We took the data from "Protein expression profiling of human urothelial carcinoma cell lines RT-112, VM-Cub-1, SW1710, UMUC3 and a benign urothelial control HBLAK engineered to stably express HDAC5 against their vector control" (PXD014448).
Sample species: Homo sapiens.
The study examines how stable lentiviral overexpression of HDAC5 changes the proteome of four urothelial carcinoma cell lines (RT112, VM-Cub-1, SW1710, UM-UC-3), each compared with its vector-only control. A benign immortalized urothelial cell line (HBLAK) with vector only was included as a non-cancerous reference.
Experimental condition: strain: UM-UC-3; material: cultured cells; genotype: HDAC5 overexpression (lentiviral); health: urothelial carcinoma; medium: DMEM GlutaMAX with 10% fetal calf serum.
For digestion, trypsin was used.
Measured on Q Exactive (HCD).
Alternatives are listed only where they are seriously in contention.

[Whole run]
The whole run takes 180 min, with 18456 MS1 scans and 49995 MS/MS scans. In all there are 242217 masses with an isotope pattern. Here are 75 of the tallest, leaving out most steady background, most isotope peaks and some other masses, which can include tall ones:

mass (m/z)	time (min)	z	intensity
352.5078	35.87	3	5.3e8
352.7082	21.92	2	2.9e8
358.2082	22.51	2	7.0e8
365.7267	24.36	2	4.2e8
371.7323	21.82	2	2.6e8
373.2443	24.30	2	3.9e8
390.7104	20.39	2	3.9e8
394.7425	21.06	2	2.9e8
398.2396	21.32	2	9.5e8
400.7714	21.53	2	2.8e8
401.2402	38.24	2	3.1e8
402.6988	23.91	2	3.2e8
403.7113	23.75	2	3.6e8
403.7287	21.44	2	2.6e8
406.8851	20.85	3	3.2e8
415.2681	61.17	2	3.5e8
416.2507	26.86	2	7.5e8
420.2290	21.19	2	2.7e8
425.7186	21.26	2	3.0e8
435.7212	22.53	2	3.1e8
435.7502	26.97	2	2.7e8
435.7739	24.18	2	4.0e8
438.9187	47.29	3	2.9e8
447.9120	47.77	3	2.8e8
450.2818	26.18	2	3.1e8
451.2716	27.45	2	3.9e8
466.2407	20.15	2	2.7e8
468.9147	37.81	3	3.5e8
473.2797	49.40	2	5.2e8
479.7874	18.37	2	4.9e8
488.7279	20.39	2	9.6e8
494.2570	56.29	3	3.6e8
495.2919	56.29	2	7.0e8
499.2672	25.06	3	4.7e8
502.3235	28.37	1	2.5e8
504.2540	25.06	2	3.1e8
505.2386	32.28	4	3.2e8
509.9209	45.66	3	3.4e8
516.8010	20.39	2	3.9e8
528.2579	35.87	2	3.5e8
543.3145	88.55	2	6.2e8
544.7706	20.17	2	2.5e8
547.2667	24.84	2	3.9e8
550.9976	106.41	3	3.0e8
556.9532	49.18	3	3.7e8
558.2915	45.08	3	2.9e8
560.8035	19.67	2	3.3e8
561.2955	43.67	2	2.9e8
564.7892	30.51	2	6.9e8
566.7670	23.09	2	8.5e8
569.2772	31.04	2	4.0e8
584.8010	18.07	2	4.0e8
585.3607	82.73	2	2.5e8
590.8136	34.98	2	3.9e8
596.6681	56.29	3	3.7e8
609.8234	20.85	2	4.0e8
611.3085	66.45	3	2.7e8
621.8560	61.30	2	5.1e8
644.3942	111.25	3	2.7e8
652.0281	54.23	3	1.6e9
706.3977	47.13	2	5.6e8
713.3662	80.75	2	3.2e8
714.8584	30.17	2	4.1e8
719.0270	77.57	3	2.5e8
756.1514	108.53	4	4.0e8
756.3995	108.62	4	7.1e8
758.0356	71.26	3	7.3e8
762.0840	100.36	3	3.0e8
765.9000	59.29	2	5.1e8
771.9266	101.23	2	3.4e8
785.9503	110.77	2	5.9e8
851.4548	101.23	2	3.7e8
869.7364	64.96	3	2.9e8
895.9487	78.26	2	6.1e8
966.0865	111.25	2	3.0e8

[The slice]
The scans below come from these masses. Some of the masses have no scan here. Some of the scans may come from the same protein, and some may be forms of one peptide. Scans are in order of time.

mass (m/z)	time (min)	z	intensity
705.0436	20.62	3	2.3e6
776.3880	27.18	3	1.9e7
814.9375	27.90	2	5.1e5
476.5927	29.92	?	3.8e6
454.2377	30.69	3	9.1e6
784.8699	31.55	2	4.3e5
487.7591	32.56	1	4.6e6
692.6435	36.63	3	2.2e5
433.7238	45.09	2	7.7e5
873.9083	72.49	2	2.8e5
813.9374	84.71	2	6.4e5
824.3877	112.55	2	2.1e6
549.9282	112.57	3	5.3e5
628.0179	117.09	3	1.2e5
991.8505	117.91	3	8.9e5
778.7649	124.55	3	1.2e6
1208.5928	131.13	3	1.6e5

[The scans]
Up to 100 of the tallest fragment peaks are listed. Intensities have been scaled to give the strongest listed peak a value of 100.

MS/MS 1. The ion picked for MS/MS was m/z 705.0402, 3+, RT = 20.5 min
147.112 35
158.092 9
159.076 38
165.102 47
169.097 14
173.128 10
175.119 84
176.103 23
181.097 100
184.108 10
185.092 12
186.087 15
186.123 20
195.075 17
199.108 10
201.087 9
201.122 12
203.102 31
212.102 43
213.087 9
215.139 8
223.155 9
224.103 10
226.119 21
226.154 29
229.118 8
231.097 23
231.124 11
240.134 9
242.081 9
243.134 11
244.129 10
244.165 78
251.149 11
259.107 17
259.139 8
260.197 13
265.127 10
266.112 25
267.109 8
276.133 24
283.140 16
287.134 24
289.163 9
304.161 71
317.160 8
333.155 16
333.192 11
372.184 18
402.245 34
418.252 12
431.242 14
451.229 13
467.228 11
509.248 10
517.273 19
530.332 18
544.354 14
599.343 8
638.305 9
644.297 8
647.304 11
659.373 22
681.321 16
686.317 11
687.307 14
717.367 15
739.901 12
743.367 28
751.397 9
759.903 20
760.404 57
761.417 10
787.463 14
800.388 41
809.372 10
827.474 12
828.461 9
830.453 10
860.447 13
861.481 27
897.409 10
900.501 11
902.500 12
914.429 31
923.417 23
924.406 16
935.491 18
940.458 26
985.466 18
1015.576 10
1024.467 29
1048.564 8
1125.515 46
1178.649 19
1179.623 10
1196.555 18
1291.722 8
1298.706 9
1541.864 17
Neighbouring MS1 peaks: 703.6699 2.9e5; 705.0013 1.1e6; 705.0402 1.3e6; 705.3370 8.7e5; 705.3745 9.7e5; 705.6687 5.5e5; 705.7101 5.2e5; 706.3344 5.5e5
Fragment ions: y1 (147.112), y2 (244.165), y5 (530.332), y6 (659.373), y7 (787.463), y8 (902.500), y9 (1015.576), y10 (1178.649), y11 (1291.722), b2 (159.076), b3 (287.134), b8 (935.491), y2-H2O (226.154), a3 (259.139)
Best candidate: TGQPMIH[+57.0215]IYLDKETGKPK
Assignment confidence: less likely, 35%
Competing matches: TGQPM[+57.0215]IHIYLDKETGKPK (less likely, 20%); [+57.0215]-TGQPMIHIYLDKETGKPK (less likely, 10%); other (less likely, 35%)
The doubt is over which residue is modified.
Source protein: RNA-binding protein EWS (EWSR1, Q01844), if the peptide is right

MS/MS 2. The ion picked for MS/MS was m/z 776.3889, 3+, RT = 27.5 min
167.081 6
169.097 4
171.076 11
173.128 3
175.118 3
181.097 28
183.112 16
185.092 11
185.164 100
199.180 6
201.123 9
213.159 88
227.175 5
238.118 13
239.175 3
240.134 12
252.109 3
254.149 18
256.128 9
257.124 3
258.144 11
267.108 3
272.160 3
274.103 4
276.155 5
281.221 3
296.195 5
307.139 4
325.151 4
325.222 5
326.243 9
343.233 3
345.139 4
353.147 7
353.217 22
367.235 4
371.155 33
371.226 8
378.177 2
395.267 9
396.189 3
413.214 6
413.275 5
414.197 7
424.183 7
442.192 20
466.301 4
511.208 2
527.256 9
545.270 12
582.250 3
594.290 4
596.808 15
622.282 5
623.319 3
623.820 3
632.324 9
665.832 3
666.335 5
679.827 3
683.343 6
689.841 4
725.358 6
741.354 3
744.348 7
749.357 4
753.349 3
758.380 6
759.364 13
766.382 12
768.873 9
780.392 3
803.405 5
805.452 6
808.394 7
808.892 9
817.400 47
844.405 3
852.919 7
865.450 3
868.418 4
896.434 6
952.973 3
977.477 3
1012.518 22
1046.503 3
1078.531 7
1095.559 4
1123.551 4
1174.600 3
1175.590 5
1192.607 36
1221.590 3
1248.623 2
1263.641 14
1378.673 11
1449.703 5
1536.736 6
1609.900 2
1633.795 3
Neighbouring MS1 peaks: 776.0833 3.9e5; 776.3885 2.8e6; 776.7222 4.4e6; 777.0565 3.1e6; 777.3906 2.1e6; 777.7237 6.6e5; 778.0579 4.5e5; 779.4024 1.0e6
Fragment ions: none made
Best candidate: no peptide assigned

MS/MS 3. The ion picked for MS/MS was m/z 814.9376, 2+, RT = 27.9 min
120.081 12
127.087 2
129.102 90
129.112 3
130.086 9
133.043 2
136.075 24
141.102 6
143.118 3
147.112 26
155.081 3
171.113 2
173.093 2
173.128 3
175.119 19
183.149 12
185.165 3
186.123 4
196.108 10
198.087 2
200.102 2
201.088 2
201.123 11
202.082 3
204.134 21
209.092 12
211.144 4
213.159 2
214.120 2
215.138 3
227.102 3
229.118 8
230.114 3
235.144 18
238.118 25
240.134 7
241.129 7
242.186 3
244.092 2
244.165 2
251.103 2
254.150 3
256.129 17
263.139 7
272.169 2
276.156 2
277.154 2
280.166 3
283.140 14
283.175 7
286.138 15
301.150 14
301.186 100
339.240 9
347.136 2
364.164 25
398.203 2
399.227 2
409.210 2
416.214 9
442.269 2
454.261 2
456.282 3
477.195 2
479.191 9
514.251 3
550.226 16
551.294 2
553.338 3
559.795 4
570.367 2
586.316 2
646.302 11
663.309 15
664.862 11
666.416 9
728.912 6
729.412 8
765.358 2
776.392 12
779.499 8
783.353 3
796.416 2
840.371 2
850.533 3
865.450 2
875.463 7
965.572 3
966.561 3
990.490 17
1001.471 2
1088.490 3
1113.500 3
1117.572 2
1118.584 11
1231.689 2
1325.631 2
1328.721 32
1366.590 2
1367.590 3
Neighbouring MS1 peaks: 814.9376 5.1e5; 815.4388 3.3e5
Fragment ions: y1 (147.112), y2 (204.134), y3 (364.164), y4 (479.191), y5 (550.226), y6 (663.309), y7 (776.392), y8 (875.463), y9 (990.490), y10 (1118.584), y10^2+ (559.795), y12 (1328.721), y12^2+ (664.862), y13^2+ (728.912), b2 (301.150), b3 (398.203), b8 (966.561), y1-H2O (129.102), y1-NH3 (130.086), y2-H2O (186.123), y3-NH3 (347.136), b2-H2O (283.140), KPL internal (339.240), LKDV internal (456.282), PLKDVI internal (666.416), imm. C(cam) (133.043), y13^2+ iso1 (729.412)
Best candidate: [+57.0215]-DKPLKDVIIADC[+57.0215]GK
Assignment confidence: highly likely, 90%
Competing matches: none
Source protein: Peptidyl-prolyl cis-trans isomerase B (PPIB, P23284)

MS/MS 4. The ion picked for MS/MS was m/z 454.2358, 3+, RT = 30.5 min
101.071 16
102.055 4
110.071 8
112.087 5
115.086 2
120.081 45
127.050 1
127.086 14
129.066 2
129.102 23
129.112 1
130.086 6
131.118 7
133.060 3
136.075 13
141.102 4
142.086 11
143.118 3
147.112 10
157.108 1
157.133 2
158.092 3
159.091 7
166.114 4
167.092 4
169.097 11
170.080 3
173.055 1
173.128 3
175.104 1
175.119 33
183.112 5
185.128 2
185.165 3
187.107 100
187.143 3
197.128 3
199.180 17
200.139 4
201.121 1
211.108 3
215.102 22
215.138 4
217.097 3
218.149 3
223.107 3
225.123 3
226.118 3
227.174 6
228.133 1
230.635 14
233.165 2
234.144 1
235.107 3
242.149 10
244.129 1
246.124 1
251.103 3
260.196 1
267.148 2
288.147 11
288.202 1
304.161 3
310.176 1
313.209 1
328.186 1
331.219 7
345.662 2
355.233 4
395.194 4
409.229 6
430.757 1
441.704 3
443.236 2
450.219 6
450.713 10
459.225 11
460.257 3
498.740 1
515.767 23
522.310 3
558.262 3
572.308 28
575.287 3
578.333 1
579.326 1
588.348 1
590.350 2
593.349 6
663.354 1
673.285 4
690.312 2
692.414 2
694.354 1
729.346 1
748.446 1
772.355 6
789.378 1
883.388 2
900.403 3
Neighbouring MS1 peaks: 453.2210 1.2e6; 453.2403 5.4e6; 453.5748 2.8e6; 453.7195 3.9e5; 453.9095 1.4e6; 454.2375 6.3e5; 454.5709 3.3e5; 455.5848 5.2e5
Fragment ions: y1 (175.119), y2 (304.161), y3 (460.257), y3^2+ (230.635), y6 (789.378), y6^2+ (395.194), b2 (129.066), b6 (572.308), y1-H2O (157.108), y1-NH3 (158.092), y3-NH3 (443.236), y6-NH3 (772.355), a2 (101.071), imm. E (102.055), imm. R-NH3 (112.087), imm. R (129.112)
Best candidate: AGSRLSAEERQ[+0.9840]R
Assignment confidence: about even, 45%
Competing matches: other (about even, 55%)
Source protein: Syntaxin-12 (STX12, Q86Y82), if the peptide is right

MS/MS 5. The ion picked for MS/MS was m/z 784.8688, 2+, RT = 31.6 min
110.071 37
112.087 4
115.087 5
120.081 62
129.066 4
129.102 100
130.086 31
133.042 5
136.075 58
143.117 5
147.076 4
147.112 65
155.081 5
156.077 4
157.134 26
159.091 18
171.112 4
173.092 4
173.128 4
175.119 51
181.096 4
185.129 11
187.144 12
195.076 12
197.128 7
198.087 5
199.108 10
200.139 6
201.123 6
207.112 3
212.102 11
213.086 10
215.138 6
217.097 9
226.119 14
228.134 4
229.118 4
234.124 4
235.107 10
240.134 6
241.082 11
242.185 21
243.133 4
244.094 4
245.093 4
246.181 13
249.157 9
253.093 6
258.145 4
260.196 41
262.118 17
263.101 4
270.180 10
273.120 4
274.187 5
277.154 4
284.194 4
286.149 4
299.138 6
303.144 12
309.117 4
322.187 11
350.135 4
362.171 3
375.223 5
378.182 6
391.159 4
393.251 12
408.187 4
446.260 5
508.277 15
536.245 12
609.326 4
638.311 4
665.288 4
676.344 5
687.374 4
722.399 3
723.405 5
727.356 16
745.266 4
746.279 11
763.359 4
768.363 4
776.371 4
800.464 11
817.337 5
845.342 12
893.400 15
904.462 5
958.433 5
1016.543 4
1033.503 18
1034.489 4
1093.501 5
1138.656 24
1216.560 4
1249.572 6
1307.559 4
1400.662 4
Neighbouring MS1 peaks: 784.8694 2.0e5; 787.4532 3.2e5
Fragment ions: y5 (676.344), y7 (904.462), y8 (1033.503), y10 (1249.572), b4 (536.245), b5 (665.288), b7 (893.400), b9 (1093.501), y2-NH3 (273.120), b2-NH3 (303.144), precursor-NH3^2+ (776.371), imm. R-NH3 (112.087), imm. Y (136.075), imm. W (159.091)
Best candidate: YRTDEVEVTWRD
Assignment confidence: highly likely, 90%
Competing matches: none
Source protein: tRNA N6-adenosine threonylcarbamoyltransferase (OSGEP, Q9NPF4)

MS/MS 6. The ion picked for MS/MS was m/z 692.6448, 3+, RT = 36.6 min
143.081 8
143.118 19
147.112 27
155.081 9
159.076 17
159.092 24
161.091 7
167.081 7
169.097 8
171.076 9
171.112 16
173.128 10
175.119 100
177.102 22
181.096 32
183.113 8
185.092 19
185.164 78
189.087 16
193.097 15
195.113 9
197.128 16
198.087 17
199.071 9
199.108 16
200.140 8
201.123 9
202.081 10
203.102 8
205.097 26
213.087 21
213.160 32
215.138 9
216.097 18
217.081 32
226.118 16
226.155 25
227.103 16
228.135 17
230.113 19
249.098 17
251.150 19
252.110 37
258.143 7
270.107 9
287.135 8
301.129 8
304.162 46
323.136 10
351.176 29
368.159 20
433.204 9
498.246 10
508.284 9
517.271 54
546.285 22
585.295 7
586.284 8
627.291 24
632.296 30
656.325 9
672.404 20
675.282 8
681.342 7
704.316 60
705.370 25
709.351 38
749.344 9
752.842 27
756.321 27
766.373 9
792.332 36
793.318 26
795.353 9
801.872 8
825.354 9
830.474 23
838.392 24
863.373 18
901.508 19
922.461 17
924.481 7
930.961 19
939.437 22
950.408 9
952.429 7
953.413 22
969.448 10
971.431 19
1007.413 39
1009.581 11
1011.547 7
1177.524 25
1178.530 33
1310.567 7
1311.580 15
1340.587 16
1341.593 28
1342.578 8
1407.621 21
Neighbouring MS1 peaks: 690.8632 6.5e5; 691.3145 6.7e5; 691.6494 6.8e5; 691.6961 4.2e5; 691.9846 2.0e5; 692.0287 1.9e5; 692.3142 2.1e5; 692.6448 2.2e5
Fragment ions: y1 (175.119), y2 (304.162), y3 (433.204), b2 (213.087), b9 (971.431), y2-NH3 (287.135), b8-H2O (838.392), b9-H2O (953.413), a2 (185.092)
Best candidate: DPSVDITQDLVDESEEER
Assignment confidence: less likely, 35%
Competing matches: GLVAEDAGEYLC[+57.0215]M[+15.9949]C[+57.0215]GKER isolated at M+2 (less likely, 20%); other (about even, 45%)
The evidence is split between these peptides.

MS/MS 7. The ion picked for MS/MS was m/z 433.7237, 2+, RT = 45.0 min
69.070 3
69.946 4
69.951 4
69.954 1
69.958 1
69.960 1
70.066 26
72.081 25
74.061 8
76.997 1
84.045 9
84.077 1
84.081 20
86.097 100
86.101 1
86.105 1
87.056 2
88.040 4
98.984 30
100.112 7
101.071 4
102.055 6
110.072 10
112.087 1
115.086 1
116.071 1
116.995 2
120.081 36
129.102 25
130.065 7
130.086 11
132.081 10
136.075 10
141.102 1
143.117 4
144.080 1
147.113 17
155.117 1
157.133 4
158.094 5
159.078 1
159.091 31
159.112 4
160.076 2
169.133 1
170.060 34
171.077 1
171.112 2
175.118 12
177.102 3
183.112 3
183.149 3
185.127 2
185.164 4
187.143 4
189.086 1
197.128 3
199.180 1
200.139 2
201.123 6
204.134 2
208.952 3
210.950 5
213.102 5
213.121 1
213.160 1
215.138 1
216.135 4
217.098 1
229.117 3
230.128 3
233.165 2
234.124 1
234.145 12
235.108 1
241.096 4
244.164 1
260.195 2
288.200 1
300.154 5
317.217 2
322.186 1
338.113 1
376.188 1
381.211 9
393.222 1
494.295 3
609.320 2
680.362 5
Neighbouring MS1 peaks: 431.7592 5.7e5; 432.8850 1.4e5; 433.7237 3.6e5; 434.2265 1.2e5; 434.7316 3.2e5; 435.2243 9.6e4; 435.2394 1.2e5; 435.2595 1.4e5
Fragment ions: y1 (147.113), y2 (234.145), y3 (381.211), y4 (494.295), y5 (609.320), y6 (680.362), y1-H2O (129.102), y1-NH3 (130.086), y2-H2O (216.135), a2 (230.128), ADI internal (300.154), DIF internal (376.188), imm. K-NH3 (84.081), imm. L/I (86.097), imm. D (88.040), imm. F (120.081), imm. W (159.091)
Best candidate: WADIFSK
Assignment confidence: almost certain, 99%
Competing matches: none
Source protein: Phospholipase B-like 1 (PLBD1, Q6P4A8)

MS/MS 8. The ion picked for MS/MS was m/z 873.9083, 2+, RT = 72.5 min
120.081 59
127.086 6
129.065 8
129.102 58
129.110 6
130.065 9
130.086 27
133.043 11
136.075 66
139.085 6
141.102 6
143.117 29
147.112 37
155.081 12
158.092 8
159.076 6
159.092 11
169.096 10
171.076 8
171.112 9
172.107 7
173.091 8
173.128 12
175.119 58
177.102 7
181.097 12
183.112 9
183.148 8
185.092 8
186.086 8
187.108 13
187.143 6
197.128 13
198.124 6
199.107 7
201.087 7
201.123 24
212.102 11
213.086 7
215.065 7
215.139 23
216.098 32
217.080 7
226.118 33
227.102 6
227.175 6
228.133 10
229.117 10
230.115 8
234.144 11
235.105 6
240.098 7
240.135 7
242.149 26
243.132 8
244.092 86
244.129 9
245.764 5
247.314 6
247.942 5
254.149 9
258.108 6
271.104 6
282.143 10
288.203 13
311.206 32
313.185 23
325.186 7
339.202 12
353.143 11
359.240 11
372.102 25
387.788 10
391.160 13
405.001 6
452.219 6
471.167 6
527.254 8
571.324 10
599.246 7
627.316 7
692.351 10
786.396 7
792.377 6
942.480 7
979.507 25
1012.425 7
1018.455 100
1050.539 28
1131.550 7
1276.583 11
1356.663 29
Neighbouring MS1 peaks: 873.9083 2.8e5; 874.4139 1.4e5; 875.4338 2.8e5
Fragment ions: y1 (175.119), y2 (288.203), y3 (359.240), y9 (1018.455), y10 (1131.550), y13 (1356.663), b1 (129.065), b2 (244.092), b3 (391.160), y1-NH3 (158.092), a2 (216.098), PAG internal (226.118), AGI internal (242.149), PAGI internal (339.202), imm. F (120.081), imm. C(cam) (133.043)
Best candidate: [+57.0215]-ADFPAGIPEC[+57.0215]GTDALR
Assignment confidence: highly likely, 85%
Competing matches: other (less likely, 15%)
Source protein: Valine--tRNA ligase (VARS1, P26640)

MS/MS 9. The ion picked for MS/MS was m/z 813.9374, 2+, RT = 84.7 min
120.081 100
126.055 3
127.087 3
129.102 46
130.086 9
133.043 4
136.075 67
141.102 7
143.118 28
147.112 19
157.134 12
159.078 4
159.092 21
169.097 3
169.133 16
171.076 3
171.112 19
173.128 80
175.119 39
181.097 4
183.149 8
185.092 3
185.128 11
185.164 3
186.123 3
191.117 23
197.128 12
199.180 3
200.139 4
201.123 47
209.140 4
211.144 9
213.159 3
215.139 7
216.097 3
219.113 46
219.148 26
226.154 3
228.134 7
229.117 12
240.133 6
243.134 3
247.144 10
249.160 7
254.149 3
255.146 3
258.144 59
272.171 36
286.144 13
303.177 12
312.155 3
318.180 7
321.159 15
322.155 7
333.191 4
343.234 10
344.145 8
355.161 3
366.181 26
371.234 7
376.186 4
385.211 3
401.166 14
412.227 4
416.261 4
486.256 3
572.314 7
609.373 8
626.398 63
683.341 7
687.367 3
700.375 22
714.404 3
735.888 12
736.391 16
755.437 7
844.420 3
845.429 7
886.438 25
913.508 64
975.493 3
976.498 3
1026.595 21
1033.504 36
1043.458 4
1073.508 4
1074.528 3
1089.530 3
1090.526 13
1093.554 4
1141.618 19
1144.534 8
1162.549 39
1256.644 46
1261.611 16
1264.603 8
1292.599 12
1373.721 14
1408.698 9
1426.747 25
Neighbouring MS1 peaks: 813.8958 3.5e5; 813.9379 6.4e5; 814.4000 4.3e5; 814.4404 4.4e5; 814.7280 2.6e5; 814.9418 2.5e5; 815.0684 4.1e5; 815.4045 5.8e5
Fragment ions: y1 (175.119), y2 (303.177), y3 (416.261), y5 (626.398), y6 (755.437), y8 (913.508), y9 (1026.595), y10 (1141.618), y11 (1256.644), y13 (1426.747), b2 (201.123), b3 (258.144), b5 (486.256), y5-NH3 (609.373), b3-H2O (240.133), a2 (173.128), IDD internal (344.145), GIDD internal (401.166)
Best candidate: TVGIDDLTGEPLIQR
Assignment confidence: almost certain, 99%
Competing matches: none
Source protein: GTP:AMP phosphotransferase AK3, mitochondrial (AK3, Q9UIJ7)

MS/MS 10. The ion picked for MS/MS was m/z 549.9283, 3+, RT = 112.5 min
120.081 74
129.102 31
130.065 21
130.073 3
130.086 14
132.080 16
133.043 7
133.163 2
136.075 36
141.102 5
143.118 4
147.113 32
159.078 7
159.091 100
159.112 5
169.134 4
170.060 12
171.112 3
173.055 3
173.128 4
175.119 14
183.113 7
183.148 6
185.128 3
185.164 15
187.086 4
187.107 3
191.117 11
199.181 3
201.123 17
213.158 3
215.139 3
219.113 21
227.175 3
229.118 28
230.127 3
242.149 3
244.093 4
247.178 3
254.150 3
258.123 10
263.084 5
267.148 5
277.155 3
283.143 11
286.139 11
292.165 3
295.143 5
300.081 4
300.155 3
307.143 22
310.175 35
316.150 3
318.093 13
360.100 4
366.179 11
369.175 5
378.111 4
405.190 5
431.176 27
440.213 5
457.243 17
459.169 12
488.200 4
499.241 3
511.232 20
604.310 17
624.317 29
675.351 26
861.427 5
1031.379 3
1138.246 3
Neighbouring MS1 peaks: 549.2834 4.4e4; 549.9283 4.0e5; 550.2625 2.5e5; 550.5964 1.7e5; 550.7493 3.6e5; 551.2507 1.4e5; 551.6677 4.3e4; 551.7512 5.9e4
Fragment ions: y1 (147.113), y2 (310.175), y3 (457.243), y4 (604.310), y5 (675.351), y6 (861.427), b2 (229.118), b3 (316.150), b4 (431.176), y1-H2O (129.102), y1-NH3 (130.086), y2-H2O (292.165), y3-NH3 (440.213), a2 (201.123), LG-CO internal (143.118), LG internal (171.112), GD internal (173.055), AF-CO internal (191.117), AF internal (219.113), AW-CO internal (230.127), GDA internal (244.093), AW internal (258.123), FF-CO internal (267.148), DLG internal (286.139), FF internal (295.143), DSD-H2O internal (300.081), DSD internal (318.093), AFF internal (366.179), WAF internal (405.190), imm. F (120.081), imm. Y (136.075), imm. W (159.091)
Best candidate: IDSDLGDAWAFFYK
Assignment confidence: almost certain, 99%
Competing matches: none
Source protein: Pre-mRNA-processing factor 6 (PRPF6, O94906)

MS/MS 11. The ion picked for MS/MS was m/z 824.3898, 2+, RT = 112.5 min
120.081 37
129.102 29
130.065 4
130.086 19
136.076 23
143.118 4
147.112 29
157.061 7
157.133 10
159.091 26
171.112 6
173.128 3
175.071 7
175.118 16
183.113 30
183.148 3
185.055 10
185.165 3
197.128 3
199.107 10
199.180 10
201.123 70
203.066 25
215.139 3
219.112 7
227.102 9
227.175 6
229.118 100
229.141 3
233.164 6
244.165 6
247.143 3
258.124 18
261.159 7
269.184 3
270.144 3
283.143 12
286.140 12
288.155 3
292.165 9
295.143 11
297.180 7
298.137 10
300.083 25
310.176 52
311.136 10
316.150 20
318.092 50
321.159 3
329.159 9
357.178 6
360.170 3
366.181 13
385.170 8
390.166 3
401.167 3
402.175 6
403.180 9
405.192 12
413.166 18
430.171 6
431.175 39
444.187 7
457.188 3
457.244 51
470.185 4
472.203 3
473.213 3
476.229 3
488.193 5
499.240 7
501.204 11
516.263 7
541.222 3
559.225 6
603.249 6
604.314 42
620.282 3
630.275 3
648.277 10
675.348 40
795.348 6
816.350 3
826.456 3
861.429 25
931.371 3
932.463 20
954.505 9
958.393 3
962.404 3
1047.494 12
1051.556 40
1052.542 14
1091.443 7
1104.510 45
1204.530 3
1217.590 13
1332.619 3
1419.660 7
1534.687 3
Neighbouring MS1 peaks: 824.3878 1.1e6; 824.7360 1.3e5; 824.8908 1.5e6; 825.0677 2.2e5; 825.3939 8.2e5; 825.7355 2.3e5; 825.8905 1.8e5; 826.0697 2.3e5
The same neutral mass as scan 10, at another charge and at about the same time. Recurring here: that scan's b3, b4, y1, y2, y3, y4, y5 and y6.
Fragment ions: y1 (147.112), y2 (310.176), y3 (457.244), y4 (604.314), y5 (675.348), y6 (861.429), y7 (932.463), y8 (1047.494), y9 (1104.510), y10 (1217.590), y11 (1332.619), y12 (1419.660), y13 (1534.687), b2 (229.118), b3 (316.150), b4 (431.175), y1-H2O (129.102), y1-NH3 (130.086), y2-H2O (292.165), b3-H2O (298.137), b4-H2O (413.166), a2 (201.123), a3 (288.155), a4 (403.180), LG-CO internal (143.118), LG internal (171.112), DS-CO internal (175.071), DS-H2O internal (185.055), DS internal (203.066), AF internal (219.112), AW internal (258.124), FY-CO internal (283.143), DLG internal (286.140), FF internal (295.143), DSD-H2O internal (300.083), FY internal (311.136), DSD internal (318.092), AWA internal (329.159), LGDA internal (357.178), AFF internal (366.181), DLGD internal (401.167), WAF internal (405.192), GDAW internal (430.171), DAWA internal (444.187), AWAF internal (476.229), imm. F (120.081), imm. Y (136.076), imm. W (159.091)
Best candidate: IDSDLGDAWAFFYK
Assignment confidence: almost certain, 99%
Competing matches: none
Source protein: Pre-mRNA-processing factor 6 (PRPF6, O94906)

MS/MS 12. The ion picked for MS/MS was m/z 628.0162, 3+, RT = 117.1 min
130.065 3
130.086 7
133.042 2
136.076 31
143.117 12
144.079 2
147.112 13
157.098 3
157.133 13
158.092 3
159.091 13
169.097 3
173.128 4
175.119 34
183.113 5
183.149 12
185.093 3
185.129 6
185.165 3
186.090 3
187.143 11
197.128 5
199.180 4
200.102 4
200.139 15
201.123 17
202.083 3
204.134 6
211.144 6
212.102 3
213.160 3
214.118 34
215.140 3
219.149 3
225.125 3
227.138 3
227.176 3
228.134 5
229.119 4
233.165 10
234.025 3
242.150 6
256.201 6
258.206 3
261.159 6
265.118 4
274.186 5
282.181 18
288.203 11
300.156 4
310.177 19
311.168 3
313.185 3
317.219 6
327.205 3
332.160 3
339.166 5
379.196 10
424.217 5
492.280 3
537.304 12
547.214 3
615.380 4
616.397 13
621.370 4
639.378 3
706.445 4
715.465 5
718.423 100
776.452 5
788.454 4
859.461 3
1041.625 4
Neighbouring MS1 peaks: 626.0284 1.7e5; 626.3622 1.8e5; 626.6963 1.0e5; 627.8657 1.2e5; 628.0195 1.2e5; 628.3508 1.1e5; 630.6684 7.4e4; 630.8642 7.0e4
Fragment ions: y1 (147.112), y2 (204.134), y3 (317.219), y6 (616.397), y7 (715.465), y12^2+ (639.378), b2 (185.129), b3 (313.185), y1-NH3 (130.086), b4-H2O (424.217), a2 (157.133), imm. Y (136.076)
Best candidate: ALQEYSQSFIVSLVLGK
Assignment confidence: almost certain, 99%
Competing matches: none
Source protein: Diacylglycerol lipase-beta (DAGLB, Q8NCG7)

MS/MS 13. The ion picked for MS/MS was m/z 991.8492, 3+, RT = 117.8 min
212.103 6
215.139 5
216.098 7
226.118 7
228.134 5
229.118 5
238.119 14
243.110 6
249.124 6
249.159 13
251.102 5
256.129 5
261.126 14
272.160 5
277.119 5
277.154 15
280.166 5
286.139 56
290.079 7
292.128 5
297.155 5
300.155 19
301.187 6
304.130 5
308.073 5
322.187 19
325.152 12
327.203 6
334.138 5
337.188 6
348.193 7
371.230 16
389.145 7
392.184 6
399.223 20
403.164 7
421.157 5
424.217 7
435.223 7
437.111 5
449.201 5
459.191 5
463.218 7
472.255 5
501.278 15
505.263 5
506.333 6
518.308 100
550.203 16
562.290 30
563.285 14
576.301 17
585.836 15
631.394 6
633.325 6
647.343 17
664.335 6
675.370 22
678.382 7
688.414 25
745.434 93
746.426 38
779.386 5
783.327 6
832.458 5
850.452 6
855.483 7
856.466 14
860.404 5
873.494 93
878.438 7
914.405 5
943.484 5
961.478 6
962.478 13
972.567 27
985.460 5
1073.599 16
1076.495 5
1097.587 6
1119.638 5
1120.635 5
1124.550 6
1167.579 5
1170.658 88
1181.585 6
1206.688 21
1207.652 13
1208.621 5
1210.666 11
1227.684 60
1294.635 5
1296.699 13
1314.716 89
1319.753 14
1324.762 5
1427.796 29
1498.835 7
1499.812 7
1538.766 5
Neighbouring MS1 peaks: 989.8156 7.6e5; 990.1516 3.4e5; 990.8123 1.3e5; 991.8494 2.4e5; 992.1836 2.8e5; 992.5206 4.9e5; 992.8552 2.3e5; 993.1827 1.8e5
Fragment ions: y2 (322.187), y4 (518.308), y5 (631.394), y6 (688.414), y7 (745.434), y8 (873.494), y9 (972.567), y10 (1073.599), y11 (1170.658), y11^2+ (585.836), y12 (1227.684), y13 (1314.716), y14 (1427.796), y15 (1498.835), b3 (286.139), b4 (399.223), b5 (562.290), b6 (675.370), b10 (1124.550), y4-NH3 (501.278), y8-NH3 (856.466), y12-NH3 (1210.666), y13-H2O (1296.699), b9-H2O (943.484), b12-H2O (1294.635), a4 (371.230), SQ internal (216.098), VQ internal (228.134), DI internal (229.118), GPT-H2O internal (238.119), QGG internal (243.110), IY-CO internal (249.159), SY internal (251.102), GPT internal (256.129), LAS internal (272.160), IY internal (277.154), QY internal (292.128), ADI internal (300.155), YLA internal (348.193), DIY internal (392.184), YLAS internal (435.223), ADIY internal (463.218), DIYL internal (505.263)
Best candidate: VADIYLASQYTSYAISGPTVQGGLPVFR
Assignment confidence: almost certain, 99%
Competing matches: none
Source protein: Phospholipase B-like 1 (PLBD1, Q6P4A8)

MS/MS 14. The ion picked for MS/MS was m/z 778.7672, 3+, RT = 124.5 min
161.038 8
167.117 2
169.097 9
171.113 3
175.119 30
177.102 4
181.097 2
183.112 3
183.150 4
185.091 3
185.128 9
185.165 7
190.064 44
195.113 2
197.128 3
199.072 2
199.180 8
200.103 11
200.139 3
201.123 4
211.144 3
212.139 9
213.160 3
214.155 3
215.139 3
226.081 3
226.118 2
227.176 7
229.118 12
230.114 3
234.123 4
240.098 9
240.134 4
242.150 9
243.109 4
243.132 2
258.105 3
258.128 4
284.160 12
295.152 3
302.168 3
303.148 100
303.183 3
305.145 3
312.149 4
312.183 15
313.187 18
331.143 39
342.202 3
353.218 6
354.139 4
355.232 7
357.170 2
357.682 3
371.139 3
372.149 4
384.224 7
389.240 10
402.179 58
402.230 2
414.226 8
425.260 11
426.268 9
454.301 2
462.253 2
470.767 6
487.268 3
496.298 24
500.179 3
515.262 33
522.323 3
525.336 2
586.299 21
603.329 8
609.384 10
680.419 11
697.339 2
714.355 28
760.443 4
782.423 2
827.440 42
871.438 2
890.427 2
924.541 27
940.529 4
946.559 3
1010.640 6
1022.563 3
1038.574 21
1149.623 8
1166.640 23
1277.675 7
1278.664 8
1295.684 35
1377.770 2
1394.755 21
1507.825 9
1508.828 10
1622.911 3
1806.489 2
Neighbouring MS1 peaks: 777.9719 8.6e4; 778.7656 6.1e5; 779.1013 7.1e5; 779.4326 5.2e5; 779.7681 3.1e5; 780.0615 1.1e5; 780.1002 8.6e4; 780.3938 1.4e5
Fragment ions: y1 (175.119), y2 (312.183), y3 (425.260), y4 (496.298), y5 (609.384), y6 (680.419), y7^2+ (389.240), y8 (924.541), y9 (1038.574), y10 (1166.640), y11 (1295.684), y12 (1394.755), y13 (1507.825), b2 (331.143), b3 (402.179), b4 (515.262), b5 (586.299), b6 (714.355), b7 (827.440), b8 (940.529), y2-NH3 (295.152), y7-NH3 (760.443), y10-NH3 (1149.623), y11-H2O (1277.675), b6-NH3 (697.339), b9-NH3 (1022.563), a1 (190.064), a2 (303.148), a4 (487.268), PA internal (169.097), IA internal (185.128), LV-CO internal (185.165), LL-CO internal (199.180), AQ internal (200.103), VE-CO internal (201.123), LV internal (213.160), QL-CO internal (214.155), LL internal (227.176), VE internal (229.118), QL internal (242.150), QN internal (243.109), LAQ internal (313.187), LVE internal (342.202), PAIA internal (353.218), EQN-H2O internal (354.139), QLL internal (355.232), EQN internal (372.149), ALAQ internal (384.224), LAQL internal (426.268), QLLV internal (454.301), y13 iso1 (1508.828)
Best candidate: [+57.0215]-C[+57.0215]IALAQLLVEQNFPAIAIHR
Assignment confidence: more likely than not, 70%
Competing matches: other (less likely, 30%)
Source protein: Spliceosome RNA helicase DDX39B (DDX39B, Q13838), if the peptide is right

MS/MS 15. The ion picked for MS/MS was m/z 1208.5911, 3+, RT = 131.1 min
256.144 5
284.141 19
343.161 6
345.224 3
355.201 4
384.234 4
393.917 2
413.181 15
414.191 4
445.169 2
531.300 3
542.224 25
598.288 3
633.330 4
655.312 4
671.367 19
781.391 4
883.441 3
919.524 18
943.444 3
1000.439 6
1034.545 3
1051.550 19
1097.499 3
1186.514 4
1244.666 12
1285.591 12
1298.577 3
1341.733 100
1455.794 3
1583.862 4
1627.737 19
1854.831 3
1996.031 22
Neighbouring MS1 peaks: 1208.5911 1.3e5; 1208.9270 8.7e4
Fragment ions: y3 (345.224), y4 (531.300), y7 (919.524), y8 (1034.545), y10 (1244.666), y11 (1341.733), y11^2+ (671.367), y13 (1583.862), y16 (1996.031), b3 (343.161), b13 (1627.737), PW-CO internal (256.144), PW internal (284.141), PWE internal (413.181), WEE internal (445.169), PWEE internal (542.224), PWEEL internal (655.312)
Best candidate: NVEPEKNESWEWVPWEELPPLDQLFWGLR isolated at M+1
Assignment confidence: highly likely, 90%
Competing matches: none
Source protein: Nucleotide triphosphate diphosphatase NUDT15 (NUDT15, Q9NV35)

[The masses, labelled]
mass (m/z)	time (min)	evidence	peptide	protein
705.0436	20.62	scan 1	TGQPMIH[+57.0215]IYLDKETGKPK (only a guess)	EWSR1, if the peptide is right
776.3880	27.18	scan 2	unassigned	-
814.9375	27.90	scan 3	[+57.0215]-DKPLKDVIIADC[+57.0215]GK	PPIB
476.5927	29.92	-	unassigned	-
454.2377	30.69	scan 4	AGSRLSAEERQ[+0.9840]R (only a guess)	STX12, if the peptide is right
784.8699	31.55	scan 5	YRTDEVEVTWRD	OSGEP
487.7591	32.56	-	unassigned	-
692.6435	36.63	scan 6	DPSVDITQDLVDESEEER (only a guess)	-
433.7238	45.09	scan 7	WADIFSK	PLBD1
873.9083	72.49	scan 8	[+57.0215]-ADFPAGIPEC[+57.0215]GTDALR	VARS1
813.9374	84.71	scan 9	TVGIDDLTGEPLIQR	AK3
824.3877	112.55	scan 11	IDSDLGDAWAFFYK	PRPF6
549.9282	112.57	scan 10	IDSDLGDAWAFFYK	PRPF6
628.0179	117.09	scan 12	ALQEYSQSFIVSLVLGK	DAGLB
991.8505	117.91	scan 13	VADIYLASQYTSYAISGPTVQGGLPVFR	PLBD1
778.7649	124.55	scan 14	[+57.0215]-C[+57.0215]IALAQLLVEQNFPAIAIHR (uncertain)	DDX39B, if the peptide is right
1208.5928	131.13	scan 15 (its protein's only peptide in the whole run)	NVEPEKNESWEWVPWEELPPLDQLFWGLR isolated at M+1	NUDT15 (rests on one peptide)

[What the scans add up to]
- Scans 7 and 13: 2 peptides of Phospholipase B-like 1 (PLBD1, Q6P4A8). These scans cover residues 339-345 and 494-521 of its 553 residues.